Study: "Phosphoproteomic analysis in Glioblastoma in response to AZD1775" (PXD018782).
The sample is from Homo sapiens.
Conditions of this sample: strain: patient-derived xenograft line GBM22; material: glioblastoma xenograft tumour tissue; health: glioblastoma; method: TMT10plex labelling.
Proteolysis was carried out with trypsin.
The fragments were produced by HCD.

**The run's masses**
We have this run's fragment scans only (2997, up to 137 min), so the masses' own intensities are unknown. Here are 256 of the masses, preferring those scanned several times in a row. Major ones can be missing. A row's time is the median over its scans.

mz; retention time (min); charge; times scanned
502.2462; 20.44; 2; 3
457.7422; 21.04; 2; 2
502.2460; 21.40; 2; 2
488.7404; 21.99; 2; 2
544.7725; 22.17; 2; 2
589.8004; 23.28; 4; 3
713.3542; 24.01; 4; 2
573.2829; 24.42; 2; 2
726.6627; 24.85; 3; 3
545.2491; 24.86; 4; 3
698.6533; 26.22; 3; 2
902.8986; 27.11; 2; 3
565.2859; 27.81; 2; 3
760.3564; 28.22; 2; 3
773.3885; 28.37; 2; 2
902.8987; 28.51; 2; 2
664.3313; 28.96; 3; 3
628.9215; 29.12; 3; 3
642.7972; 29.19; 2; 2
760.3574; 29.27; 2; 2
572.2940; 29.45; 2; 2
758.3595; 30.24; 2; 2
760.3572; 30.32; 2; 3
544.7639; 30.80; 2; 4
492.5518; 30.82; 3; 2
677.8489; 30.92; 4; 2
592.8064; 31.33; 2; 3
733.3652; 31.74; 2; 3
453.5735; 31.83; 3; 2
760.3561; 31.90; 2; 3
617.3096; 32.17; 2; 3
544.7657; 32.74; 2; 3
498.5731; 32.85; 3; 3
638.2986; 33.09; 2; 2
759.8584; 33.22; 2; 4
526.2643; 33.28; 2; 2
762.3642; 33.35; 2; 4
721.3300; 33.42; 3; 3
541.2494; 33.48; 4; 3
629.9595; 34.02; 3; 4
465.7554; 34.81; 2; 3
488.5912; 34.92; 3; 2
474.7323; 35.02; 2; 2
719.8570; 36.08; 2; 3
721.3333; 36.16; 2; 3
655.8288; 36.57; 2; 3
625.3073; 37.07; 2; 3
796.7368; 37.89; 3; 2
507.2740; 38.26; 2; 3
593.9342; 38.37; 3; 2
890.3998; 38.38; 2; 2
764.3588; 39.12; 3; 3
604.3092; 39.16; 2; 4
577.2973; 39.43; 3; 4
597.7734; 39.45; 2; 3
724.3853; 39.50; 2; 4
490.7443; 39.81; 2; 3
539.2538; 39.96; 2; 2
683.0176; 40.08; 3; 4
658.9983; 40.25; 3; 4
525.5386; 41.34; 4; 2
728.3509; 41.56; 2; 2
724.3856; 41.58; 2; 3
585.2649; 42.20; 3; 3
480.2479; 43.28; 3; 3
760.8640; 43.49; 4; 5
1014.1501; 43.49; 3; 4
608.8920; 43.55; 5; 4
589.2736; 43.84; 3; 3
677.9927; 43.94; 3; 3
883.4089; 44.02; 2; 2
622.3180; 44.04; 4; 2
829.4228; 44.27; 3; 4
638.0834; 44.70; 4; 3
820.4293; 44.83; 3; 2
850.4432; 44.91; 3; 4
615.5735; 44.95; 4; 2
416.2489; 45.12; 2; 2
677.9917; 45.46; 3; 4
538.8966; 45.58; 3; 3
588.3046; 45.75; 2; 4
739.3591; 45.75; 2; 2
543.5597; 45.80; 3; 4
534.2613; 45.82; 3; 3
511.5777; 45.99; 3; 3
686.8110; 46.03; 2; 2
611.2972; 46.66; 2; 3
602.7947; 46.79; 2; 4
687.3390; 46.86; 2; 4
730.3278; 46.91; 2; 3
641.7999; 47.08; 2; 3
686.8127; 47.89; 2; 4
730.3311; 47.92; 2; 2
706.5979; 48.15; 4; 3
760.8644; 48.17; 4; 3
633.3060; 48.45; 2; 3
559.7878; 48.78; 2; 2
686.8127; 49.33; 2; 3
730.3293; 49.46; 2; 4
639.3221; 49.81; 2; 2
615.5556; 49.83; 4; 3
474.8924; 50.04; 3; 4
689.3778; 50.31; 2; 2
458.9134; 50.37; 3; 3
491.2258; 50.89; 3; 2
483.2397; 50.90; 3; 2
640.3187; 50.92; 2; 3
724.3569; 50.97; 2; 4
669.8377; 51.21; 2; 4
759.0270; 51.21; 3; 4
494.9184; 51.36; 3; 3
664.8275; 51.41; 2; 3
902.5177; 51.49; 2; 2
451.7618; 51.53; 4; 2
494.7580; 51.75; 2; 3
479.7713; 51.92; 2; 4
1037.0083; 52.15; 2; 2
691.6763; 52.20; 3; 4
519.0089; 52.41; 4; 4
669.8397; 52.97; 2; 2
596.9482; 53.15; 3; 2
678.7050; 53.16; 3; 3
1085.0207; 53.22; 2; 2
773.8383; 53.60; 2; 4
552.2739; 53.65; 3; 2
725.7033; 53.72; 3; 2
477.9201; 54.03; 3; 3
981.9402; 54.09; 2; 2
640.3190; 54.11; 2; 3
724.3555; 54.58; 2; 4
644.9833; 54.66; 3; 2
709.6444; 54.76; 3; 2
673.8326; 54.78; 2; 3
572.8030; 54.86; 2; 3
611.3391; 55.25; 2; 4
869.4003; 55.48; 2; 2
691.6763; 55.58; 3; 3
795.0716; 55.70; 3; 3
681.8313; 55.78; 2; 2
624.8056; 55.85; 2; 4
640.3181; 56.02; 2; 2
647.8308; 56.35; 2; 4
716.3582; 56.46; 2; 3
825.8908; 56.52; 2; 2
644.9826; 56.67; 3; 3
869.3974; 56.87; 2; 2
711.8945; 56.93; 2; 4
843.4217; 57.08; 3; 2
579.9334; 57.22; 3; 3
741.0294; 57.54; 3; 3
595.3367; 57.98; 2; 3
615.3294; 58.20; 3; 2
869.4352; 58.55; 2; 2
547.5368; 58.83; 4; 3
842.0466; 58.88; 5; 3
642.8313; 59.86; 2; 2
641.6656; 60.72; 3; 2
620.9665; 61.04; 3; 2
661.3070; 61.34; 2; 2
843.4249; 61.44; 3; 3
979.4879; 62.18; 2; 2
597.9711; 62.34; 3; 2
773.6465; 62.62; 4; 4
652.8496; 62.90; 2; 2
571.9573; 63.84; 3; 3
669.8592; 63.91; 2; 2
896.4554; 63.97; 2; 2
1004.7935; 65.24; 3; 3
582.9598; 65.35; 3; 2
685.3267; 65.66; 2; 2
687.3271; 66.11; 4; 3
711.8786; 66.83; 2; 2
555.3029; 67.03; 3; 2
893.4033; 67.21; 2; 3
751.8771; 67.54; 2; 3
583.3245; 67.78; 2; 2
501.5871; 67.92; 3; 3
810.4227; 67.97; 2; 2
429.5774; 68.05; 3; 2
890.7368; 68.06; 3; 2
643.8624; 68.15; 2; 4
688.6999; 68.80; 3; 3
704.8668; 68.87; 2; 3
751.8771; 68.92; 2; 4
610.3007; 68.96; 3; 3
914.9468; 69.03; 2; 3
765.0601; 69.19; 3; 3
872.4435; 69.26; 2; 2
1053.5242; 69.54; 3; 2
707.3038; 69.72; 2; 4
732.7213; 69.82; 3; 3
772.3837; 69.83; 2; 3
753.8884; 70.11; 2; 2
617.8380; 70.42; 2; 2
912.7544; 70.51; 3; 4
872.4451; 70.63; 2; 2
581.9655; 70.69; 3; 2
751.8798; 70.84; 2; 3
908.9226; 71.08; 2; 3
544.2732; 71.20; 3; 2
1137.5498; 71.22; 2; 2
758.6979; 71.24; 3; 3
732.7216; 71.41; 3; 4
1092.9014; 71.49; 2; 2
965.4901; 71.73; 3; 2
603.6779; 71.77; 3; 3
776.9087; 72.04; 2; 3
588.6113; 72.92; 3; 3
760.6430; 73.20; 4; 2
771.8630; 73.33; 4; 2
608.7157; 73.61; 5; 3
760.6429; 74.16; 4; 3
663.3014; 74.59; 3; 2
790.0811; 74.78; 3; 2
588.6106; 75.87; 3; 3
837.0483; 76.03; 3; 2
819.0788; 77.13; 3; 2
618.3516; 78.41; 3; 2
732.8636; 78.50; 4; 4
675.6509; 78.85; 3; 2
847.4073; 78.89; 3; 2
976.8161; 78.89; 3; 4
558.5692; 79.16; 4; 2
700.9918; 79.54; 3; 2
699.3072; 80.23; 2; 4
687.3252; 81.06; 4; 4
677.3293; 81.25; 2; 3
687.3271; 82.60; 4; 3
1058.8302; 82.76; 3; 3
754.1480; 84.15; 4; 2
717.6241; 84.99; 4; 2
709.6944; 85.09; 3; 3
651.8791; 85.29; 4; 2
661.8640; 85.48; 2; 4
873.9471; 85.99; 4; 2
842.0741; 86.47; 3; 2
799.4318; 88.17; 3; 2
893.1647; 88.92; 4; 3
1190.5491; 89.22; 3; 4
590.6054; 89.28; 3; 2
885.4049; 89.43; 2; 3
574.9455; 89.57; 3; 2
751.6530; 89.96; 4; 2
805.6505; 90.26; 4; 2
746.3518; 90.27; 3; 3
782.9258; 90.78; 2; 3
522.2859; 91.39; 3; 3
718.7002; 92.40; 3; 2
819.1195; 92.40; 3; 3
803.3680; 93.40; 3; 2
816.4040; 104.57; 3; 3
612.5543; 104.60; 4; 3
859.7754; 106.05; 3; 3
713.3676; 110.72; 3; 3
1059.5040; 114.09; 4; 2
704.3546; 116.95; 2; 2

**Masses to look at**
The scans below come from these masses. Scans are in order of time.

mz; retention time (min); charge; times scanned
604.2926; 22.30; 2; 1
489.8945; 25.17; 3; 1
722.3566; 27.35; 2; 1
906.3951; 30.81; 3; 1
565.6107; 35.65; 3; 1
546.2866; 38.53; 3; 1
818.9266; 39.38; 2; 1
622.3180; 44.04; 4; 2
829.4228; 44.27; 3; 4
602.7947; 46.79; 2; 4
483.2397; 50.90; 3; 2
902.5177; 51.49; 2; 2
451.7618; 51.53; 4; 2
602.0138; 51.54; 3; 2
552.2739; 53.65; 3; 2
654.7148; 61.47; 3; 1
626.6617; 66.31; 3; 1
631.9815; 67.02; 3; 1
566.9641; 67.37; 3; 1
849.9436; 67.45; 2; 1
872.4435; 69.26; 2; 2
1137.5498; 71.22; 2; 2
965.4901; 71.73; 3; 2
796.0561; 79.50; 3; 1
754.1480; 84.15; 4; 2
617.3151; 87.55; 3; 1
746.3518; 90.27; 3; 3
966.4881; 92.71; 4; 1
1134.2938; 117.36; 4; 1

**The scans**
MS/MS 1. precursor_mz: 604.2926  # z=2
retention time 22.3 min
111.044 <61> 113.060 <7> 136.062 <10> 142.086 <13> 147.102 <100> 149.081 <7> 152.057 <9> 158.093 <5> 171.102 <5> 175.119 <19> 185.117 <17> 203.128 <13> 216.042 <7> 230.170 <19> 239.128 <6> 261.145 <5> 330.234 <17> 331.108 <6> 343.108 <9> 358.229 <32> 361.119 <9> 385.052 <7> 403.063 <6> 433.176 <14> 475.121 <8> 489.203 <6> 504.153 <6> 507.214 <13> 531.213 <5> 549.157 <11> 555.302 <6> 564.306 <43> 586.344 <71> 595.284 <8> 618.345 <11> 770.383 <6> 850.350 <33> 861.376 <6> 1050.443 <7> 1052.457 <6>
Putative IDs:
1. [TMT6plex]-QPYY[Phospho]ATR	high
Fragment assignments: y1+ (175.119), y6+ (850.350), b1+ (358.229), b3+ (618.345), b4+ (861.376), y1-NH3+ (158.093), a1+ (330.234), p-H3PO4++ (555.302), p-H2O++ (595.284), internal-PYY[Phospho] (504.153), immonium Y(ph) (216.042), intact tag (230.170)

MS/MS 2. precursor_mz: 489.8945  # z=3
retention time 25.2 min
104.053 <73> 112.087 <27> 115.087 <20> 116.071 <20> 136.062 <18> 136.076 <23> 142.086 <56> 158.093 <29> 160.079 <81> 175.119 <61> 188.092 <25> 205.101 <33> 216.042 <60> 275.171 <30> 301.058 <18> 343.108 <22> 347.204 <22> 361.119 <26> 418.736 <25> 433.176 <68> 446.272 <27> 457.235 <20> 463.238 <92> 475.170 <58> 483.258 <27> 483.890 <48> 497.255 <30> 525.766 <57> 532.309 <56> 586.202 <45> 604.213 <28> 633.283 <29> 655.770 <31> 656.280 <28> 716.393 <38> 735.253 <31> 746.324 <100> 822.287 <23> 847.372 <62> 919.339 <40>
Putative IDs:
1. [TMT6plex]-YRPSMEGY[Phospho]R	very high
Fragment assignments: y1+ (175.119), y3+ (475.170), y4+ (604.213), y5+ (735.253), y6+ (822.287), y7+ (919.339), b2++ (275.171), b6++ (497.255), b7++ (525.766), y1-NH3+ (158.093), y4-H2O+ (586.202), b2-NH3+ (532.309), b4-NH3+ (716.393), p-H3PO4+++ (457.235), p-H2O+++ (483.890), internal-GY[Phospho] (301.058), immonium M (104.053), immonium R-NH3 (112.087), immonium Y (136.076), immonium Y(ph) (216.042)

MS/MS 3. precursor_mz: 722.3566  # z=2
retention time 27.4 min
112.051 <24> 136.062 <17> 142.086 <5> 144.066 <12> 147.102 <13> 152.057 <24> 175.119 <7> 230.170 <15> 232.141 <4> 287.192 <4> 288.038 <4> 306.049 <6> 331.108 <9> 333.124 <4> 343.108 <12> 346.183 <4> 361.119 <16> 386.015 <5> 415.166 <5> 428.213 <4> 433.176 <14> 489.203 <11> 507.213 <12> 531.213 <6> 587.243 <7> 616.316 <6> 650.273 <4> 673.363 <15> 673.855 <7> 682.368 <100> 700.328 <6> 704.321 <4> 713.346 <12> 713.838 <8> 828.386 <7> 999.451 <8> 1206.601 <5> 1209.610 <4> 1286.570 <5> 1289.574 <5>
Putative IDs:
1. [TMT6plex]-GGY[Phospho]LQGNVNGR	very high
Fragment assignments: y1+ (175.119), y2+ (232.141), y3+ (346.183), y6+ (616.316), b1+ (287.192), b3+ (587.243), b4+ (700.328), b5+ (828.386), b7+ (999.451), p-H3PO4++ (673.363), p-H2O++ (713.346), p-NH3++ (713.838), intact tag (230.170)

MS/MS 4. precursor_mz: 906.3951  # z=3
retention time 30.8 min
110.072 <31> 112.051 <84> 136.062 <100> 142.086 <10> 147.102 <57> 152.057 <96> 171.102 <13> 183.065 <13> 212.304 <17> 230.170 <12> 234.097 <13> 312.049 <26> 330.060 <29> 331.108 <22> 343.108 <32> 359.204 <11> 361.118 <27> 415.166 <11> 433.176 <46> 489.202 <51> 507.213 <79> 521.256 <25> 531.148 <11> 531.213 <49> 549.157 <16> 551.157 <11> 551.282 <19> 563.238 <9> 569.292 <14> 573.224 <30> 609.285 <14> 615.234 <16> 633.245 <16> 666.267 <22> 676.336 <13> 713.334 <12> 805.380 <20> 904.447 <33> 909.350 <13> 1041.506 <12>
Putative IDs:
1. [TMT6plex]-TTEDEVHIC[Carbamidomethyl]HNQDGY[Phospho]SYPSR	low
2. [TMT6plex]-TTEDEVHIC[Carbamidomethyl]HNQDGYSY[Phospho]PSR	low
Same sequence; the site is what is uncertain.
Fragment assignments, taking the likeliest candidate: y3+ (359.204), y7+ (909.350), b4+ (676.336), b5+ (805.380), b6+ (904.447), b7+ (1041.506), b7++ (521.256), y3-H2O++ (171.102), immonium H (110.072), intact tag (230.170)

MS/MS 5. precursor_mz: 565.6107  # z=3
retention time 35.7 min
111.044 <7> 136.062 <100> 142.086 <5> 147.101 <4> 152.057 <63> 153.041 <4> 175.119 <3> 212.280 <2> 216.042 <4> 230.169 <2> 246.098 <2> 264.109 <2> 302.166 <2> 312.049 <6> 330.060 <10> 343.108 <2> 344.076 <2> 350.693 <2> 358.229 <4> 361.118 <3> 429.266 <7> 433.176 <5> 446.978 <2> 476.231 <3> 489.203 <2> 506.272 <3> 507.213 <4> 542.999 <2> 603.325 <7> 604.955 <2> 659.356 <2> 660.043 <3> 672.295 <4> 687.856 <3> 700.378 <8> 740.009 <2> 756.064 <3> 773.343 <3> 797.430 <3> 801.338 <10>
Putative IDs:
1. [TMT6plex]-QAY[Phospho]EPPPPPAYR	very high
Fragment assignments: y1+ (175.119), y4+ (506.272), y5+ (603.325), y5++ (302.166), y6+ (700.378), y6++ (350.693), y7+ (797.430), b1+ (358.229), b2+ (429.266), b3+ (672.295), b4+ (801.338), a4+ (773.343), immonium Y(ph) (216.042), intact tag (230.169)

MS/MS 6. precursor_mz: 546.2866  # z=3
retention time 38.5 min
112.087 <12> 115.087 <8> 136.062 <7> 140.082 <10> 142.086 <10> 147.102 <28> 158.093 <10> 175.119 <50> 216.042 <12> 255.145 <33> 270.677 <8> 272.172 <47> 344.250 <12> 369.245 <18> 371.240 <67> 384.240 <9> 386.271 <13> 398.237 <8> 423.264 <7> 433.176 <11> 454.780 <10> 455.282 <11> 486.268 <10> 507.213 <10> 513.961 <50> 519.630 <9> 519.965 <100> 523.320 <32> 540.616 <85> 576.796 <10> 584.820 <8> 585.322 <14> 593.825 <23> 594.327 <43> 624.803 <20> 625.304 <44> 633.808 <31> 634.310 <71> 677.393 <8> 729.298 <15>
Putative IDs:
1. [TMT6plex]-RPGPGTLY[Phospho]DVPR	very high
Fragment assignments: y1+ (175.119), y2+ (272.172), y3+ (371.240), y4+ (486.268), y5+ (729.298), b1+ (386.271), b3++ (270.677), b6++ (398.237), b7++ (454.780), b9++ (633.808), y1-NH3+ (158.093), y2-NH3+ (255.145), b3-NH3+ (523.320), b5-NH3+ (677.393), b9-H2O++ (624.803), immonium R-NH3 (112.087), immonium Y(ph) (216.042), b7++ isotope (455.282)

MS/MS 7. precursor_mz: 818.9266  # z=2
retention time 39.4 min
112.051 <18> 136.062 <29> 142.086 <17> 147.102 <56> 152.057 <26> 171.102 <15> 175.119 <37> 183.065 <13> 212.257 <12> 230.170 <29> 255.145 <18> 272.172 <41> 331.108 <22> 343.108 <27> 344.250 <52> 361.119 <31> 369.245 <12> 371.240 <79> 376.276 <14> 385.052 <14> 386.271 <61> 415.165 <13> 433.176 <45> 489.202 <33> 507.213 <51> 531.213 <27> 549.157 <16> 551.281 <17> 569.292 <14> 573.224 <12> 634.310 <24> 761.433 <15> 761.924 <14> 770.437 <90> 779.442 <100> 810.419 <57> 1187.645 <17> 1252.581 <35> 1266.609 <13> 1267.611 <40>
The same neutral mass as scan 6, at another charge. Shared peaks include scan 6's b1+, y1+, y2+ and y3+.
Putative IDs:
1. [TMT6plex]-RPGPGTLY[Phospho]DVPR	high
Fragment assignments: y1+ (175.119), y2+ (272.172), y3+ (371.240), b1+ (386.271), b9+ (1266.609), y2-NH3+ (255.145), intact tag (230.170)

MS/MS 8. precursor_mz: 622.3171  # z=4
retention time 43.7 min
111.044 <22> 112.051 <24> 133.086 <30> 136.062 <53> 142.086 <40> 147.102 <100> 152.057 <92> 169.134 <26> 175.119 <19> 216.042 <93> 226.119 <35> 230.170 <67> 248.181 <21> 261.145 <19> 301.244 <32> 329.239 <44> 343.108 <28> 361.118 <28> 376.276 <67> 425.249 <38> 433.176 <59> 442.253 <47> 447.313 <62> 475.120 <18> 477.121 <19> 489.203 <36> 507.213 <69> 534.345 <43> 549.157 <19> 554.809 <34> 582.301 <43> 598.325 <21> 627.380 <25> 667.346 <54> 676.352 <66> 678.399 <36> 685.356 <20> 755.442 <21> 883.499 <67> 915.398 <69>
Putative IDs:
1. [TMT6plex]-FIHQQPQSSSPVY[Phospho]GSSAK[TMT6plex]	moderate
2. [TMT6plex]-FIHQQPQSSS[Phospho]PVYGSSAK[TMT6plex]	very low
Same sequence; the site is what is uncertain.
Fragment assignments, taking the likeliest candidate: y1+ (376.276), y2+ (447.313), y3+ (534.345), y5+ (678.399), b3+ (627.380), b4+ (755.442), b5+ (883.499), b5++ (442.253), b7++ (554.809), b8++ (598.325), b10++ (685.356), b10-H2O++ (676.352), internal-Y[Phospho]GSS (475.120), immonium Y(ph) (216.042), intact tag (230.170)

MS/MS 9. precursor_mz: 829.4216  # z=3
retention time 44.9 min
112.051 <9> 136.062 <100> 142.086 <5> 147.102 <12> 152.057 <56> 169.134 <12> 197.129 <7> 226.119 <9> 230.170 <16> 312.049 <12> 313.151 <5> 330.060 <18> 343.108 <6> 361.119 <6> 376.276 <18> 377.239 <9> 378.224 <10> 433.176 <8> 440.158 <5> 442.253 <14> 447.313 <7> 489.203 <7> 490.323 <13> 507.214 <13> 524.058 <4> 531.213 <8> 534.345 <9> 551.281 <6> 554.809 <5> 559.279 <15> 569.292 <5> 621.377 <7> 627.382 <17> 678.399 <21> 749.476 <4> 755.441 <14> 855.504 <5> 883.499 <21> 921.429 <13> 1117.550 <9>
Putative IDs:
1. [TMT6plex]-FIHQQPQSSSPVY[Phospho]GSSAK[TMT6plex]	very high
Fragment assignments: y1+ (376.276), y2+ (447.313), y3+ (534.345), y4+ (621.377), y5+ (678.399), y6+ (921.429), y8+ (1117.550), y8++ (559.279), b1+ (377.239), b2+ (490.323), b3+ (627.382), b4+ (755.441), b4++ (378.224), b5+ (883.499), b5++ (442.253), b7++ (554.809), a5+ (855.504), internal-PQS (313.151), internal-PVY[Phospho] (440.158), intact tag (230.170)

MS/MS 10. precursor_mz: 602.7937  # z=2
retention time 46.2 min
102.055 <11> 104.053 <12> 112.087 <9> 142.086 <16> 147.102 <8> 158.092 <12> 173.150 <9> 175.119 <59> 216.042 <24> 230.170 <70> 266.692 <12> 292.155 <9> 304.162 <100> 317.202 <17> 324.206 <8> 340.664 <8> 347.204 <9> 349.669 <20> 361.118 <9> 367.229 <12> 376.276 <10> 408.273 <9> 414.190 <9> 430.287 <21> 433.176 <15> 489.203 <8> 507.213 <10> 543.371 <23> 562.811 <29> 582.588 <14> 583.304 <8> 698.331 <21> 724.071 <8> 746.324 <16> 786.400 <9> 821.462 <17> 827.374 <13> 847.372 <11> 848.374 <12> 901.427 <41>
Putative IDs:
1. [TMT6plex]-SILY[Phospho]DER	very high
Fragment assignments: y1+ (175.119), y2+ (304.162), b1+ (317.202), b2+ (430.287), b3+ (543.371), b4+ (786.400), b5+ (901.427), y1-NH3+ (158.092), immonium E (102.055), immonium R-NH3 (112.087), immonium Y(ph) (216.042), intact tag (230.170)

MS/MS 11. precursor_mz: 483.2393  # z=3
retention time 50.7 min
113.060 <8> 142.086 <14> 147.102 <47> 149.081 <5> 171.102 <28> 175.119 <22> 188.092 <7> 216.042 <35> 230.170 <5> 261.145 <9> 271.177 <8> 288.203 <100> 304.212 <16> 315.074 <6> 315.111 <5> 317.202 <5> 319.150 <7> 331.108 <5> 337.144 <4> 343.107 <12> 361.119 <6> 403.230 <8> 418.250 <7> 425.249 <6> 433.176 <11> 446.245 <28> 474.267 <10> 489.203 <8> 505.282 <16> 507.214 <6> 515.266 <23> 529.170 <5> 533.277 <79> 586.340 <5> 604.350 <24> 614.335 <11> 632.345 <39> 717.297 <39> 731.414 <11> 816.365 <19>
Putative IDs:
1. [TMT6plex]-SESVVY[Phospho]ADIR	very high
Fragment assignments: y1+ (175.119), y2+ (288.203), y3+ (403.230), y4+ (474.267), y5+ (717.297), y6+ (816.365), b1+ (317.202), b2+ (446.245), b3+ (533.277), b4+ (632.345), b5+ (731.414), y2-NH3+ (271.177), b3-H2O+ (515.266), b4-H2O+ (614.335), a2+ (418.250), a3+ (505.282), a4+ (604.350), internal-Y[Phospho]A (315.074), internal-VY[Phospho]-CO (315.111), internal-VY[Phospho] (343.107), internal-VY[Phospho]AD (529.170), immonium Y(ph) (216.042), intact tag (230.170)

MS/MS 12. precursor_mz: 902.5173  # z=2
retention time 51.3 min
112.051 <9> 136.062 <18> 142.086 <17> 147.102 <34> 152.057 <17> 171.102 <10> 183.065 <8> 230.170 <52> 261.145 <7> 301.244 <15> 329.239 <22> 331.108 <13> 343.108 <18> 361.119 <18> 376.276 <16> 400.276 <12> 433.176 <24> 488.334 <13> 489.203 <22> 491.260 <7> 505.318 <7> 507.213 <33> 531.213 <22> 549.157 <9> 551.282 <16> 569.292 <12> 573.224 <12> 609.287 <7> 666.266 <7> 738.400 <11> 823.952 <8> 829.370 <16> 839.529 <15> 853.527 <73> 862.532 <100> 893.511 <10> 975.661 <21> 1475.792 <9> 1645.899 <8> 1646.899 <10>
Putative IDs:
1. [TMT6plex]-VAAY[Phospho]DK[TMT6plex]LEK[TMT6plex]	very high
Fragment assignments: y1+ (376.276), y2+ (505.318), y4+ (975.661), y4++ (488.334), y8+ (1475.792), y8++ (738.400), b1+ (329.239), b2+ (400.276), b5+ (829.370), a1+ (301.244), p-H3PO4++ (853.527), p-H2O++ (893.511), intact tag (230.170)

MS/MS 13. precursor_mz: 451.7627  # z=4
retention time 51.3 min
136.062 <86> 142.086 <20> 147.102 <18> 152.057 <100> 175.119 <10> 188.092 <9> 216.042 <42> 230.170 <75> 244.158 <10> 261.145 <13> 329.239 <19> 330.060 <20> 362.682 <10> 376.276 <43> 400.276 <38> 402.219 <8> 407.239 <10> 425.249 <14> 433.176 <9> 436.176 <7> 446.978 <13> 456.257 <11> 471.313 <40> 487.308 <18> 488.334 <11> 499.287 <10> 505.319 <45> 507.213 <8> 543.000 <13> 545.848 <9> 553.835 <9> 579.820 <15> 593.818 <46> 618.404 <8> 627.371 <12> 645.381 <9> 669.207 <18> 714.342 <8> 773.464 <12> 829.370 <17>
Same neutral mass as scan 12, in a different charge state and at about the same time. Shared peaks include that scan's b1+, b2+, b5+, y1+, y2+ and y4++.
Putative IDs:
1. [TMT6plex]-VAAY[Phospho]DK[TMT6plex]LEK[TMT6plex]	very high
Fragment assignments: y1+ (376.276), y2+ (505.319), y3+ (618.404), y4++ (488.334), y5++ (545.848), b1+ (329.239), b2+ (400.276), b3+ (471.313), b4+ (714.342), b5+ (829.370), b6++ (593.818), y2-H2O+ (487.308), y2-H2O++ (244.158), immonium Y(ph) (216.042), intact tag (230.170)

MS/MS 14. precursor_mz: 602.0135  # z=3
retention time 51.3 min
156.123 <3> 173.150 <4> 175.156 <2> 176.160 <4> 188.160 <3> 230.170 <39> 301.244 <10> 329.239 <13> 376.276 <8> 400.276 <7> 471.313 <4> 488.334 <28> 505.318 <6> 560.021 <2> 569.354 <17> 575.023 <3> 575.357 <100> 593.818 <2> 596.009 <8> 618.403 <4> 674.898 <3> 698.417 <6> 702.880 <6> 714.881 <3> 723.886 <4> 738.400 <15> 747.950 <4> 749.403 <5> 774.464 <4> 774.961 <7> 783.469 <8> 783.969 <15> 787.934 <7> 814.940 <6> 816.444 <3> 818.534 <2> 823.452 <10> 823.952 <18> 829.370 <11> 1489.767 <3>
The same neutral mass as scan 12, at another charge and at about the same time. The peaks in common include scan 12's b1+, b2+, b5+, y1+, y2+, y4++ and y8++.
Putative IDs:
1. [TMT6plex]-VAAY[Phospho]DK[TMT6plex]LEK[TMT6plex]	very high
Fragment assignments: y1+ (376.276), y2+ (505.318), y3+ (618.403), y4++ (488.334), y7++ (702.880), y8++ (738.400), b1+ (329.239), b2+ (400.276), b3+ (471.313), b5+ (829.370), b6++ (593.818), b8++ (714.881), a1+ (301.244), p-H3PO4+++ (569.354), p-H2O+++ (596.009), intact tag (230.170)

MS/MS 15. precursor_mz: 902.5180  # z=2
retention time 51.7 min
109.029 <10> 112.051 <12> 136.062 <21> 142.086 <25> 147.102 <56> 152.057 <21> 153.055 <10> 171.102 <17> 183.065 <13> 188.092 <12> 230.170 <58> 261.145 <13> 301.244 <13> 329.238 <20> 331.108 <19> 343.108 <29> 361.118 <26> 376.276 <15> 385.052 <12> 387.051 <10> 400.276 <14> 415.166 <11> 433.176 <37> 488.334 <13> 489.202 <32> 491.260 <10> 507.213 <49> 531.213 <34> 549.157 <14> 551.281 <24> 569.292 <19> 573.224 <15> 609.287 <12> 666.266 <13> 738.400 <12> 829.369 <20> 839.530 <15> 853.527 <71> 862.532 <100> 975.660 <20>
Same neutral mass as scan 13, at another charge and at about the same time. Recurring here: scan 13's b1+, b2+, b5+, y1+ and y4++.
Putative IDs:
1. [TMT6plex]-VAAY[Phospho]DK[TMT6plex]LEK[TMT6plex]	very high
Fragment assignments: y1+ (376.276), y4+ (975.660), y4++ (488.334), y8++ (738.400), b1+ (329.238), b2+ (400.276), b5+ (829.369), a1+ (301.244), p-H3PO4++ (853.527), intact tag (230.170)

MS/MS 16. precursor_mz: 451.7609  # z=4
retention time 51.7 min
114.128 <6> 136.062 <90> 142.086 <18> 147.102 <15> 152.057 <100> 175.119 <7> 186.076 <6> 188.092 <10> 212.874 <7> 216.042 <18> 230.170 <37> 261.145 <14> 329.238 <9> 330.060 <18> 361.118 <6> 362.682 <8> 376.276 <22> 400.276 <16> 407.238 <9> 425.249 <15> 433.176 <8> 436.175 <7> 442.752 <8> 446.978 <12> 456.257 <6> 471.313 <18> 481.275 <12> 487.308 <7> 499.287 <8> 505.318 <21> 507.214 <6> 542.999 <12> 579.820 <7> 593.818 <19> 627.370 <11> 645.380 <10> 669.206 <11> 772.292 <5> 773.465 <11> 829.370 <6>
Same neutral mass as scan 14, at another charge and at about the same time. The peaks in common include scan 14's b1+, b2+, b3+, b5+, b6++, y1+ and y2+.
Putative IDs:
1. [TMT6plex]-VAAY[Phospho]DK[TMT6plex]LEK[TMT6plex]	very high
Fragment assignments: y1+ (376.276), y2+ (505.318), b1+ (329.238), b2+ (400.276), b3+ (471.313), b5+ (829.370), b6++ (593.818), y2-H2O+ (487.308), immonium Y(ph) (216.042), intact tag (230.170)

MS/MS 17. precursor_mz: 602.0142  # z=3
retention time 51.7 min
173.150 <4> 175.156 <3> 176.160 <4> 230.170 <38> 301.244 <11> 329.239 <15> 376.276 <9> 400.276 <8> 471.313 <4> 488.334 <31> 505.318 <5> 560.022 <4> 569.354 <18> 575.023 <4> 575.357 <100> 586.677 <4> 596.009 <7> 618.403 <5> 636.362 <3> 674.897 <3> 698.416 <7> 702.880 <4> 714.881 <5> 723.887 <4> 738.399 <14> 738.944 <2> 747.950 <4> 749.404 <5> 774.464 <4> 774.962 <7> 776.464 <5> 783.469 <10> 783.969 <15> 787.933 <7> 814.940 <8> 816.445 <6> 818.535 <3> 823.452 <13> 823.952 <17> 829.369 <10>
The same neutral mass as scan 15, in a different charge state and at about the same time. The peaks in common include scan 15's b1+, b2+, b5+, y1+, y4++ and y8++.
Putative IDs:
1. [TMT6plex]-VAAY[Phospho]DK[TMT6plex]LEK[TMT6plex]	very high
Fragment assignments: y1+ (376.276), y2+ (505.318), y3+ (618.403), y4++ (488.334), y7++ (702.880), y8++ (738.399), b1+ (329.239), b2+ (400.276), b3+ (471.313), b5+ (829.369), b8++ (714.881), a1+ (301.244), p-H3PO4+++ (569.354), p-H2O+++ (596.009), intact tag (230.170)

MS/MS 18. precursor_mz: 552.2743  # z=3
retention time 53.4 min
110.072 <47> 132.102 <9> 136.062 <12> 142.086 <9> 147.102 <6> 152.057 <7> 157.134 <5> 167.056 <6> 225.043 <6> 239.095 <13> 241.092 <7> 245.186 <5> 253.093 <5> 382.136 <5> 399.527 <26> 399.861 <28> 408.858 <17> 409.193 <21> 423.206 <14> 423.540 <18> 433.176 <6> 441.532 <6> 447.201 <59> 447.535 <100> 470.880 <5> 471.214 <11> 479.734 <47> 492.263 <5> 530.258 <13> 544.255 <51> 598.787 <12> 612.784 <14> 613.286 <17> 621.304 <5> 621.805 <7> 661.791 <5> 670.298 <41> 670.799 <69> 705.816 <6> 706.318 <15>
Putative IDs:
1. [TMT6plex]-Y[Phospho]RTIDEHDAII	very high
Fragment assignments: y1+ (132.102), y2+ (245.186), b5++ (479.734), b6++ (544.255), b7++ (612.784), b8++ (670.298), b9++ (705.816), internal-DEH (382.136), immonium H (110.072), b7++ isotope (613.286)

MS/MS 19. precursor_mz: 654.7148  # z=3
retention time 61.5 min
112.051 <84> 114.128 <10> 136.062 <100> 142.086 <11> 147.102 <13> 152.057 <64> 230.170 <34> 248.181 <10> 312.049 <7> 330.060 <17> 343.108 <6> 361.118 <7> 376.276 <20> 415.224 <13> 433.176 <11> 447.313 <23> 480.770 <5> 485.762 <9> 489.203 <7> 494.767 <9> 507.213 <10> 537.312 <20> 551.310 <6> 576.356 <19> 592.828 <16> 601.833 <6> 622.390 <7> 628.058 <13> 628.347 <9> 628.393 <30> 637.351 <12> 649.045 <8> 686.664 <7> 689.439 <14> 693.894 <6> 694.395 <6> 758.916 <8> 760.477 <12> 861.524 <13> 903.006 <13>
Putative IDs:
1. [TMT6plex]-Y[Phospho]K[TMT6plex]ASITALEAK[TMT6plex]	very high
Fragment assignments: y1+ (376.276), y2+ (447.313), y3+ (576.356), y4+ (689.439), y5+ (760.477), y6+ (861.524), b4++ (494.767), b5++ (551.310), b6++ (601.833), b7++ (637.351), b8++ (693.894), b4-H2O++ (485.762), b6-H2O++ (592.828), b7-H2O++ (628.347), p-NH3+++ (649.045), intact tag (230.170), b8++ isotope (694.395)

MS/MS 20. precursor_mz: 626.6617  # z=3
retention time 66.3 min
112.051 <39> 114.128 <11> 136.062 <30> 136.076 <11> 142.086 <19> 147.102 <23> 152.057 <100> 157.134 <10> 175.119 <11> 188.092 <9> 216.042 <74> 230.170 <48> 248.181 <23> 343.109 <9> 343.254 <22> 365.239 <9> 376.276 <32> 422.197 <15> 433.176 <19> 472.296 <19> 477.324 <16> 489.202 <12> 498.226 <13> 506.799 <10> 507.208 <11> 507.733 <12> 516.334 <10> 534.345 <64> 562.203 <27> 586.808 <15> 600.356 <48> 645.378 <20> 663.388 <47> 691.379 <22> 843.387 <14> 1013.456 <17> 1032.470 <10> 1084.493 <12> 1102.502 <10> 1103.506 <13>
Putative IDs:
1. [TMT6plex]-LEQY[Phospho]TSAIEGTK[TMT6plex]	very high
Fragment assignments: y1+ (376.276), y2+ (477.324), y3+ (534.345), y4+ (663.388), b1+ (343.254), b2+ (472.296), b3+ (600.356), b4+ (843.387), b7+ (1102.502), y3-H2O+ (516.334), y4-H2O+ (645.378), b6-H2O+ (1013.456), b7-H2O+ (1084.493), immonium Y (136.076), immonium Y(ph) (216.042), intact tag (230.170), b7+ isotope (1103.506)

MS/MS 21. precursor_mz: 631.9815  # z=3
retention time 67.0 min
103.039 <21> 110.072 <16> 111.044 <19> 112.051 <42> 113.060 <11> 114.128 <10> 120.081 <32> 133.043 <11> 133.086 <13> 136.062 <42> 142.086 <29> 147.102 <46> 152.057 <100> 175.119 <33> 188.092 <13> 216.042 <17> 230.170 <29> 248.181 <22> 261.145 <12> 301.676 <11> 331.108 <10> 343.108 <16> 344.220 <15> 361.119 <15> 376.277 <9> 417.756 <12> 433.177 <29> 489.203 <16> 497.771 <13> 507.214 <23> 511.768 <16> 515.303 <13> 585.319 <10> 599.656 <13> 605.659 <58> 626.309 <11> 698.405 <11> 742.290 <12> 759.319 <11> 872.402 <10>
Putative IDs:
1. [TMT6plex]-RESIFC[Carbamidomethyl]IQY[Phospho]NVR	high
Fragment assignments: y1+ (175.119), y5+ (759.319), y6+ (872.402), b3++ (301.676), b6++ (511.768), y5-NH3+ (742.290), b3-NH3+ (585.319), b4-NH3+ (698.405), p-NH3+++ (626.309), immonium F (120.081), immonium C(cam) (133.043), immonium Y(ph) (216.042), intact tag (230.170)

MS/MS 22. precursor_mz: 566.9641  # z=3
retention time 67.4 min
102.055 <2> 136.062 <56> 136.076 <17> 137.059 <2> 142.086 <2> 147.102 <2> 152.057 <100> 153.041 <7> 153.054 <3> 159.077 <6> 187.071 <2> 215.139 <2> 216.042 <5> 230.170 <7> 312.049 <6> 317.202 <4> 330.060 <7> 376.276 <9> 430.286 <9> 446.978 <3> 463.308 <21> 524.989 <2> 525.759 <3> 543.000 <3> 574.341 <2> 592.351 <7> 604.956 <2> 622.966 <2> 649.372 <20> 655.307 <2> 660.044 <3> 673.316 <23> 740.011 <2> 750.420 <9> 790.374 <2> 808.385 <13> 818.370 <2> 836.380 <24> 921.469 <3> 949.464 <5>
Putative IDs:
1. [TMT6plex]-SIY[Phospho]YITGESK[TMT6plex]	very high
Fragment assignments: y1+ (376.276), y2+ (463.308), y3+ (592.351), y4+ (649.372), y5+ (750.420), b1+ (317.202), b2+ (430.286), b3+ (673.316), b4+ (836.380), b5+ (949.464), y3-H2O+ (574.341), b3-H2O+ (655.307), b4-H2O+ (818.370), a4+ (808.385), a5+ (921.469), immonium E (102.055), immonium Y (136.076), immonium Y(ph) (216.042), intact tag (230.170)

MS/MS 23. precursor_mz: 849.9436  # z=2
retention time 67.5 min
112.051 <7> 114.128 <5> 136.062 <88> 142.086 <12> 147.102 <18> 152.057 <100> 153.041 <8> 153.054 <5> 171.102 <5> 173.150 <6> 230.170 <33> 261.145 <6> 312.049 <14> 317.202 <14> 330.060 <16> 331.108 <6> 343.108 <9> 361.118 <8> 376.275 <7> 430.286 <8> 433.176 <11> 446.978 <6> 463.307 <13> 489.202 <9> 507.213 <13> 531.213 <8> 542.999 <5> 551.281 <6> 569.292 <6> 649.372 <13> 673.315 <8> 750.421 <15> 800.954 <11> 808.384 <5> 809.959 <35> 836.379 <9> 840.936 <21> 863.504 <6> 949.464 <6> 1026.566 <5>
Same neutral mass as scan 22, in a different charge state and at about the same time. Shared peaks include scan 22's b2+, b3+, b4+, b5+, y1+, y2+, y4+ and y5+.
Putative IDs:
1. [TMT6plex]-SIY[Phospho]YITGESK[TMT6plex]	very high
Fragment assignments: y1+ (376.275), y2+ (463.307), y4+ (649.372), y5+ (750.421), y6+ (863.504), y7+ (1026.566), b1+ (317.202), b2+ (430.286), b3+ (673.315), b4+ (836.379), b5+ (949.464), a4+ (808.384), p-H3PO4++ (800.954), p-H2O++ (840.936), intact tag (230.170)

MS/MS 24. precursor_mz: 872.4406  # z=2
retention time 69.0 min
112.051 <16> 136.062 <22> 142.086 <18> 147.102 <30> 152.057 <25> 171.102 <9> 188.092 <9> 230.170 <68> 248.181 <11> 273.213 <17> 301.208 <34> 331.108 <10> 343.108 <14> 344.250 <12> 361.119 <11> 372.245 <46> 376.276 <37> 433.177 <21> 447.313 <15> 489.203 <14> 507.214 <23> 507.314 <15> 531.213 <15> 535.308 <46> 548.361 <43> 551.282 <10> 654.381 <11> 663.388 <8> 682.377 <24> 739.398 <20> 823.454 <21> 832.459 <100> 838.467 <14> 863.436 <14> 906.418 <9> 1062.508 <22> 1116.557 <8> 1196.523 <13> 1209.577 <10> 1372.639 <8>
Putative IDs:
1. [TMT6plex]-AAYFGVY[Phospho]DTAK[TMT6plex]	very high
Fragment assignments: y1+ (376.276), y2+ (447.313), y3+ (548.361), y4+ (663.388), y5+ (906.418), y7+ (1062.508), y8+ (1209.577), y9+ (1372.639), b1+ (301.208), b2+ (372.245), b3+ (535.308), b4+ (682.377), b5+ (739.398), b6+ (838.467), b8+ (1196.523), a1+ (273.213), a2+ (344.250), a3+ (507.314), a4+ (654.381), p-H3PO4++ (823.454), p-H2O++ (863.436), internal-VY[Phospho] (343.108), intact tag (230.170)

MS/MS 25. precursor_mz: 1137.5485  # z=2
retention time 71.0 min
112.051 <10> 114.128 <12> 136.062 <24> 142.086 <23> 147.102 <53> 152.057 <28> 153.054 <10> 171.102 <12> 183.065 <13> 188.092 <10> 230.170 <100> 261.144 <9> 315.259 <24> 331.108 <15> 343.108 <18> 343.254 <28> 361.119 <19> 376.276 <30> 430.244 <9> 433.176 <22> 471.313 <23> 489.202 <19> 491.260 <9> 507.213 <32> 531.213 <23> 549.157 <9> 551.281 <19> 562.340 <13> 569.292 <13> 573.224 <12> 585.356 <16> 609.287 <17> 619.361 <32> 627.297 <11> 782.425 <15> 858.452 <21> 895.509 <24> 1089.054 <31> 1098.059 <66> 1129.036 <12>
Putative IDs:
1. [TMT6plex]-IQNTGDY[Phospho]YDLYGGEK[TMT6plex]	moderate
2. [TMT6plex]-IQNTGDYY[Phospho]DLYGGEK[TMT6plex]	very low
Same sequence; the site is what is uncertain.
Fragment assignments, taking the likeliest candidate: y1+ (376.276), y3+ (562.340), y4+ (619.361), y5+ (782.425), y6+ (895.509), b1+ (343.254), b2+ (471.313), b3+ (585.356), b6+ (858.452), a1+ (315.259), p-NH3++ (1129.036), intact tag (230.170)

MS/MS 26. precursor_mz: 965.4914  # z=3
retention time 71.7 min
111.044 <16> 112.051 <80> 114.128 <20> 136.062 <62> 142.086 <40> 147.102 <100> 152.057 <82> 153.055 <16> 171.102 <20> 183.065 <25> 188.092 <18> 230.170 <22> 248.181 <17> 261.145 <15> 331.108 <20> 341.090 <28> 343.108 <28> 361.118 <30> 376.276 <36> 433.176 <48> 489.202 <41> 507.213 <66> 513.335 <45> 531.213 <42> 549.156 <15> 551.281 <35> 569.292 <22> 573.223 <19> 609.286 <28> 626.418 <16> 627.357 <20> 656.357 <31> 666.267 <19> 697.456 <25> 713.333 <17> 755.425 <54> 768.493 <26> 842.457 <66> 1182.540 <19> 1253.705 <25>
Putative IDs:
1. [TMT6plex]-GGPGSAVSPY[Phospho]PTFNPSSDVAALHK[TMT6plex]	high
Fragment assignments: y1+ (376.276), y2+ (513.335), y3+ (626.418), y4+ (697.456), y5+ (768.493), y10+ (1253.705), y10++ (627.357), b6+ (656.357), b7+ (755.425), b8+ (842.457), b10+ (1182.540), intact tag (230.170)

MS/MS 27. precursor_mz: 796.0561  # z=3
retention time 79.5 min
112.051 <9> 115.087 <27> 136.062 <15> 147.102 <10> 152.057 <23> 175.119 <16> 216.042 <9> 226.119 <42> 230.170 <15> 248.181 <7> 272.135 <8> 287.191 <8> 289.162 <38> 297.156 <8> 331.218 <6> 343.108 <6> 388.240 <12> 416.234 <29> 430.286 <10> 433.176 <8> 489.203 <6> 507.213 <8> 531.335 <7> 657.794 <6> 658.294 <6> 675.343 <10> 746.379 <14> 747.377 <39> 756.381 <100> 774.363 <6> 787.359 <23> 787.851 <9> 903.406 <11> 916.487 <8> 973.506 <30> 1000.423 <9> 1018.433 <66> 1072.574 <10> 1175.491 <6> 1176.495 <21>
Putative IDs:
1. [TMT6plex]-TVTY[Phospho]EDPQAVGGLASALDNR	very high
Fragment assignments: y1+ (175.119), y2+ (289.162), y6+ (675.343), y7+ (746.379), y9+ (916.487), y10+ (973.506), y11+ (1072.574), b1+ (331.218), b2+ (430.286), b3+ (531.335), b4+ (774.363), b5+ (903.406), b6+ (1018.433), y2-NH3+ (272.135), b6-H2O+ (1000.423), internal-PQA (297.156), immonium Y(ph) (216.042), intact tag (230.170)

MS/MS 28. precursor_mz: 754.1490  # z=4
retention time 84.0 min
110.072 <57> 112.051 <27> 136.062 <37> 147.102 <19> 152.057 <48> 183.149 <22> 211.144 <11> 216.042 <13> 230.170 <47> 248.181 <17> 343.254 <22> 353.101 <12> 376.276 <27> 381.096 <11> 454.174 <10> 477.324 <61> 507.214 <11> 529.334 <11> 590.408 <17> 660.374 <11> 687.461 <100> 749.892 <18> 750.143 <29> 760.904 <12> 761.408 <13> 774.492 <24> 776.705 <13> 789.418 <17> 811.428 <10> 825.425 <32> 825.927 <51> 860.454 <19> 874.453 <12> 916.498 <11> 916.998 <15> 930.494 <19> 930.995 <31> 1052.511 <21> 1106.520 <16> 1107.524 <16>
Putative IDs:
1. [TMT6plex]-LWMEAMDGK[TMT6plex]EPIY[Phospho]HSPITK[TMT6plex]	very high
Fragment assignments: y1+ (376.276), y2+ (477.324), y3+ (590.408), y4+ (687.461), y5+ (774.492), b1+ (343.254), b2+ (529.334), b3+ (660.374), b4+ (789.418), b5+ (860.454), b7+ (1106.520), b9++ (760.904), b10++ (825.425), b12++ (930.494), p-NH3++++ (749.892), internal-PI-CO (183.149), internal-PI (211.144), internal-Y[Phospho]H-CO (353.101), internal-Y[Phospho]H (381.096), internal-PIY[Phospho] (454.174), immonium H (110.072), immonium Y(ph) (216.042), intact tag (230.170), p-NH3++++ isotope (750.143), b9++ isotope (761.408), b10++ isotope (825.927), b12++ isotope (930.995), b7+ isotope (1107.524)

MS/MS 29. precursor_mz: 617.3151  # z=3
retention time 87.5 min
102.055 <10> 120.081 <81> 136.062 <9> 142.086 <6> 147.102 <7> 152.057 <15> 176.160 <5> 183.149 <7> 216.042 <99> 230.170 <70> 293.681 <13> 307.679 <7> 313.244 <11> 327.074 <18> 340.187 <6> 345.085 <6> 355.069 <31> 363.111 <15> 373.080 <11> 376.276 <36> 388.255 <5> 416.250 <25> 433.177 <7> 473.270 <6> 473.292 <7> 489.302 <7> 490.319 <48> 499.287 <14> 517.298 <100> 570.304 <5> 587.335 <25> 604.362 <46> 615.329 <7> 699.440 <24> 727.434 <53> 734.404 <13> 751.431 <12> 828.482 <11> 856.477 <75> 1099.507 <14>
Putative IDs:
1. [TMT6plex]-WTPIEY[Phospho]FNNK[TMT6plex]	very high
Fragment assignments: y1+ (376.276), y2+ (490.319), y3+ (604.362), y4+ (751.431), b1+ (416.250), b2+ (517.298), b4+ (727.434), b5+ (856.477), b6+ (1099.507), y2-NH3+ (473.292), y3-NH3+ (587.335), y4-NH3+ (734.404), b2-H2O+ (499.287), a1+ (388.255), a2+ (489.302), a4+ (699.440), a5+ (828.482), internal-PIE (340.187), internal-EY[Phospho]-CO (345.085), internal-EY[Phospho]-H2O (355.069), internal-EY[Phospho] (373.080), immonium E (102.055), immonium F (120.081), immonium Y(ph) (216.042), intact tag (230.170)

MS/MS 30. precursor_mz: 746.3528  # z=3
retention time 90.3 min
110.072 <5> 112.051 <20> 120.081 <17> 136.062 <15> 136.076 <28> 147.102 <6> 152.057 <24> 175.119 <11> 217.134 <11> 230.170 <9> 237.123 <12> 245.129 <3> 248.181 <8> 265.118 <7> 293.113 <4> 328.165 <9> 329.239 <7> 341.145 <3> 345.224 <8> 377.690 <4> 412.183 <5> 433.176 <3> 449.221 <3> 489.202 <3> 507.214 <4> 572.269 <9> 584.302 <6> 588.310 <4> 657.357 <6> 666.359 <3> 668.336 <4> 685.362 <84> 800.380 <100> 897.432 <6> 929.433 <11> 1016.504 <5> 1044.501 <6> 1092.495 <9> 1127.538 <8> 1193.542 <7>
Putative IDs:
1. [TMT6plex]-VY[Phospho]IDPFTYEDPNEAVR	very high
Fragment assignments: y1+ (175.119), y3+ (345.224), y5+ (588.310), y8+ (929.433), y9+ (1092.495), y10+ (1193.542), b1+ (329.239), b2+ (572.269), b4+ (800.380), b5+ (897.432), b6+ (1044.501), y6-NH3+ (668.336), b7-H2O+ (1127.538), a3+ (657.357), a6+ (1016.504), internal-PF-CO (217.134), internal-TY-CO (237.123), internal-PF (245.129), internal-TY (265.118), internal-YE (293.113), internal-PNE (341.145), internal-PNEA (412.183), immonium F (120.081), immonium Y (136.076), intact tag (230.170)

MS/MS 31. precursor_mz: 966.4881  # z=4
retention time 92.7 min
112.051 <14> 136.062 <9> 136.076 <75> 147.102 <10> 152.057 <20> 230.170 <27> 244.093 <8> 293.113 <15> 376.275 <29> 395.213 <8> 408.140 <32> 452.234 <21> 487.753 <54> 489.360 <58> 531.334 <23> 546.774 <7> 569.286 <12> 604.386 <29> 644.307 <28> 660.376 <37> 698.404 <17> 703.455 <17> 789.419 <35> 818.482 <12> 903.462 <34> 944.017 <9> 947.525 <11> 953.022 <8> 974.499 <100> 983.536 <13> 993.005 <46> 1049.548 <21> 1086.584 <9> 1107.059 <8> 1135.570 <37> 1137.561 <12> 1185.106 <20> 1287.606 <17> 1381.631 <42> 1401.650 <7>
Putative IDs:
1. [TMT6plex]-STLEENAYEDIVGDLPK[TMT6plex]ENPY[Phospho]EDVDLK[TMT6plex]	very high
Fragment assignments: y1+ (376.275), y2+ (489.360), y3+ (604.386), y4+ (703.455), y5+ (818.482), y6+ (947.525), y8+ (1287.606), y8++ (644.307), y9+ (1401.650), y12++ (993.005), y13++ (1049.548), y14++ (1107.059), y15++ (1135.570), y16++ (1185.106), b3+ (531.334), b4+ (660.376), b5+ (789.419), b6+ (903.462), b7+ (974.499), b8+ (1137.561), b10+ (1381.631), internal-EN (244.093), internal-YE (293.113), internal-YED (408.140), internal-PK[TMT6plex]EN (698.404), immonium Y (136.076), intact tag (230.170)

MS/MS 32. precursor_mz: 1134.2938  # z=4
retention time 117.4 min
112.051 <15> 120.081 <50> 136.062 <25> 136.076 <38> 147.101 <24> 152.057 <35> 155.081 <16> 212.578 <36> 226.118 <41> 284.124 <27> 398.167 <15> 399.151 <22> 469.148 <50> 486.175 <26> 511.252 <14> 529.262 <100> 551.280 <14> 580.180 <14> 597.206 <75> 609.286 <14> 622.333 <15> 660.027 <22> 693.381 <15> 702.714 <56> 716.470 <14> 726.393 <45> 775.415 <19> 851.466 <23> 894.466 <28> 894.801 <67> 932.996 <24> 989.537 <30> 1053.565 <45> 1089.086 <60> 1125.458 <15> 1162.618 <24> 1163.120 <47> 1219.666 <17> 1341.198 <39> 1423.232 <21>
Putative IDs:
1. [TMT6plex]-K[TMT6plex]EPEERPTFEYLQAFLEDYFTSTEPQY[Phospho]QPGENL	high
Fragment assignments: y5+ (529.262), y9+ (1125.458), b2+ (716.470), b10++ (851.466), b11++ (932.996), b11+++ (622.333), b12++ (989.537), b12+++ (660.027), b13++ (1053.565), b13+++ (702.714), b14++ (1089.086), b14+++ (726.393), b15++ (1162.618), b15+++ (775.415), b18++ (1341.198), b18+++ (894.466), y5-H2O+ (511.252), internal-PG (155.081), internal-PQ (226.118), internal-PGE (284.124), internal-PGEN (398.167), internal-PQY[Phospho] (469.148), internal-PQY[Phospho]Q (597.206), immonium F (120.081), immonium Y (136.076), b18+++ isotope (894.801), b15++ isotope (1163.120)

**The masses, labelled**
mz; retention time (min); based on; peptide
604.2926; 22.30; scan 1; [TMT6plex]-QPYY[Phospho]ATR
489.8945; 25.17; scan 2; [TMT6plex]-YRPSMEGY[Phospho]R
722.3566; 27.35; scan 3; [TMT6plex]-GGY[Phospho]LQGNVNGR
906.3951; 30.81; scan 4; [TMT6plex]-TTEDEVHIC[Carbamidomethyl]HNQDGY[Phospho]SYPSR (site uncertain)
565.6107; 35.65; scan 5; [TMT6plex]-QAY[Phospho]EPPPPPAYR
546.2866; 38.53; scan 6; [TMT6plex]-RPGPGTLY[Phospho]DVPR
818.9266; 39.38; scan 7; [TMT6plex]-RPGPGTLY[Phospho]DVPR
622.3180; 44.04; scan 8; [TMT6plex]-FIHQQPQSSSPVY[Phospho]GSSAK[TMT6plex] (site uncertain)
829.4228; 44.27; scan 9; [TMT6plex]-FIHQQPQSSSPVY[Phospho]GSSAK[TMT6plex]
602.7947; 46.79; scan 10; [TMT6plex]-SILY[Phospho]DER
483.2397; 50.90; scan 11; [TMT6plex]-SESVVY[Phospho]ADIR
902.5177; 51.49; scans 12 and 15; [TMT6plex]-VAAY[Phospho]DK[TMT6plex]LEK[TMT6plex]
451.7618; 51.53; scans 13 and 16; [TMT6plex]-VAAY[Phospho]DK[TMT6plex]LEK[TMT6plex]
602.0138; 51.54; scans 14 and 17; [TMT6plex]-VAAY[Phospho]DK[TMT6plex]LEK[TMT6plex]
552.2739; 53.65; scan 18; [TMT6plex]-Y[Phospho]RTIDEHDAII
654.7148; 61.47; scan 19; [TMT6plex]-Y[Phospho]K[TMT6plex]ASITALEAK[TMT6plex]
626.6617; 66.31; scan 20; [TMT6plex]-LEQY[Phospho]TSAIEGTK[TMT6plex]
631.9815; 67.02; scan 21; [TMT6plex]-RESIFC[Carbamidomethyl]IQY[Phospho]NVR
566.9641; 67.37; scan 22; [TMT6plex]-SIY[Phospho]YITGESK[TMT6plex]
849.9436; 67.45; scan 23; [TMT6plex]-SIY[Phospho]YITGESK[TMT6plex]
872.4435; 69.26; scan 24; [TMT6plex]-AAYFGVY[Phospho]DTAK[TMT6plex]
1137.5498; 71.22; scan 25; [TMT6plex]-IQNTGDY[Phospho]YDLYGGEK[TMT6plex] (site uncertain)
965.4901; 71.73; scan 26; [TMT6plex]-GGPGSAVSPY[Phospho]PTFNPSSDVAALHK[TMT6plex]
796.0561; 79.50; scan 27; [TMT6plex]-TVTY[Phospho]EDPQAVGGLASALDNR
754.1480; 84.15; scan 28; [TMT6plex]-LWMEAMDGK[TMT6plex]EPIY[Phospho]HSPITK[TMT6plex]
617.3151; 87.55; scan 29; [TMT6plex]-WTPIEY[Phospho]FNNK[TMT6plex]
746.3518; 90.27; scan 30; [TMT6plex]-VY[Phospho]IDPFTYEDPNEAVR
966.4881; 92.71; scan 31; [TMT6plex]-STLEENAYEDIVGDLPK[TMT6plex]ENPY[Phospho]EDVDLK[TMT6plex]
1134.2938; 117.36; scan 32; [TMT6plex]-K[TMT6plex]EPEERPTFEYLQAFLEDYFTSTEPQY[Phospho]QPGENL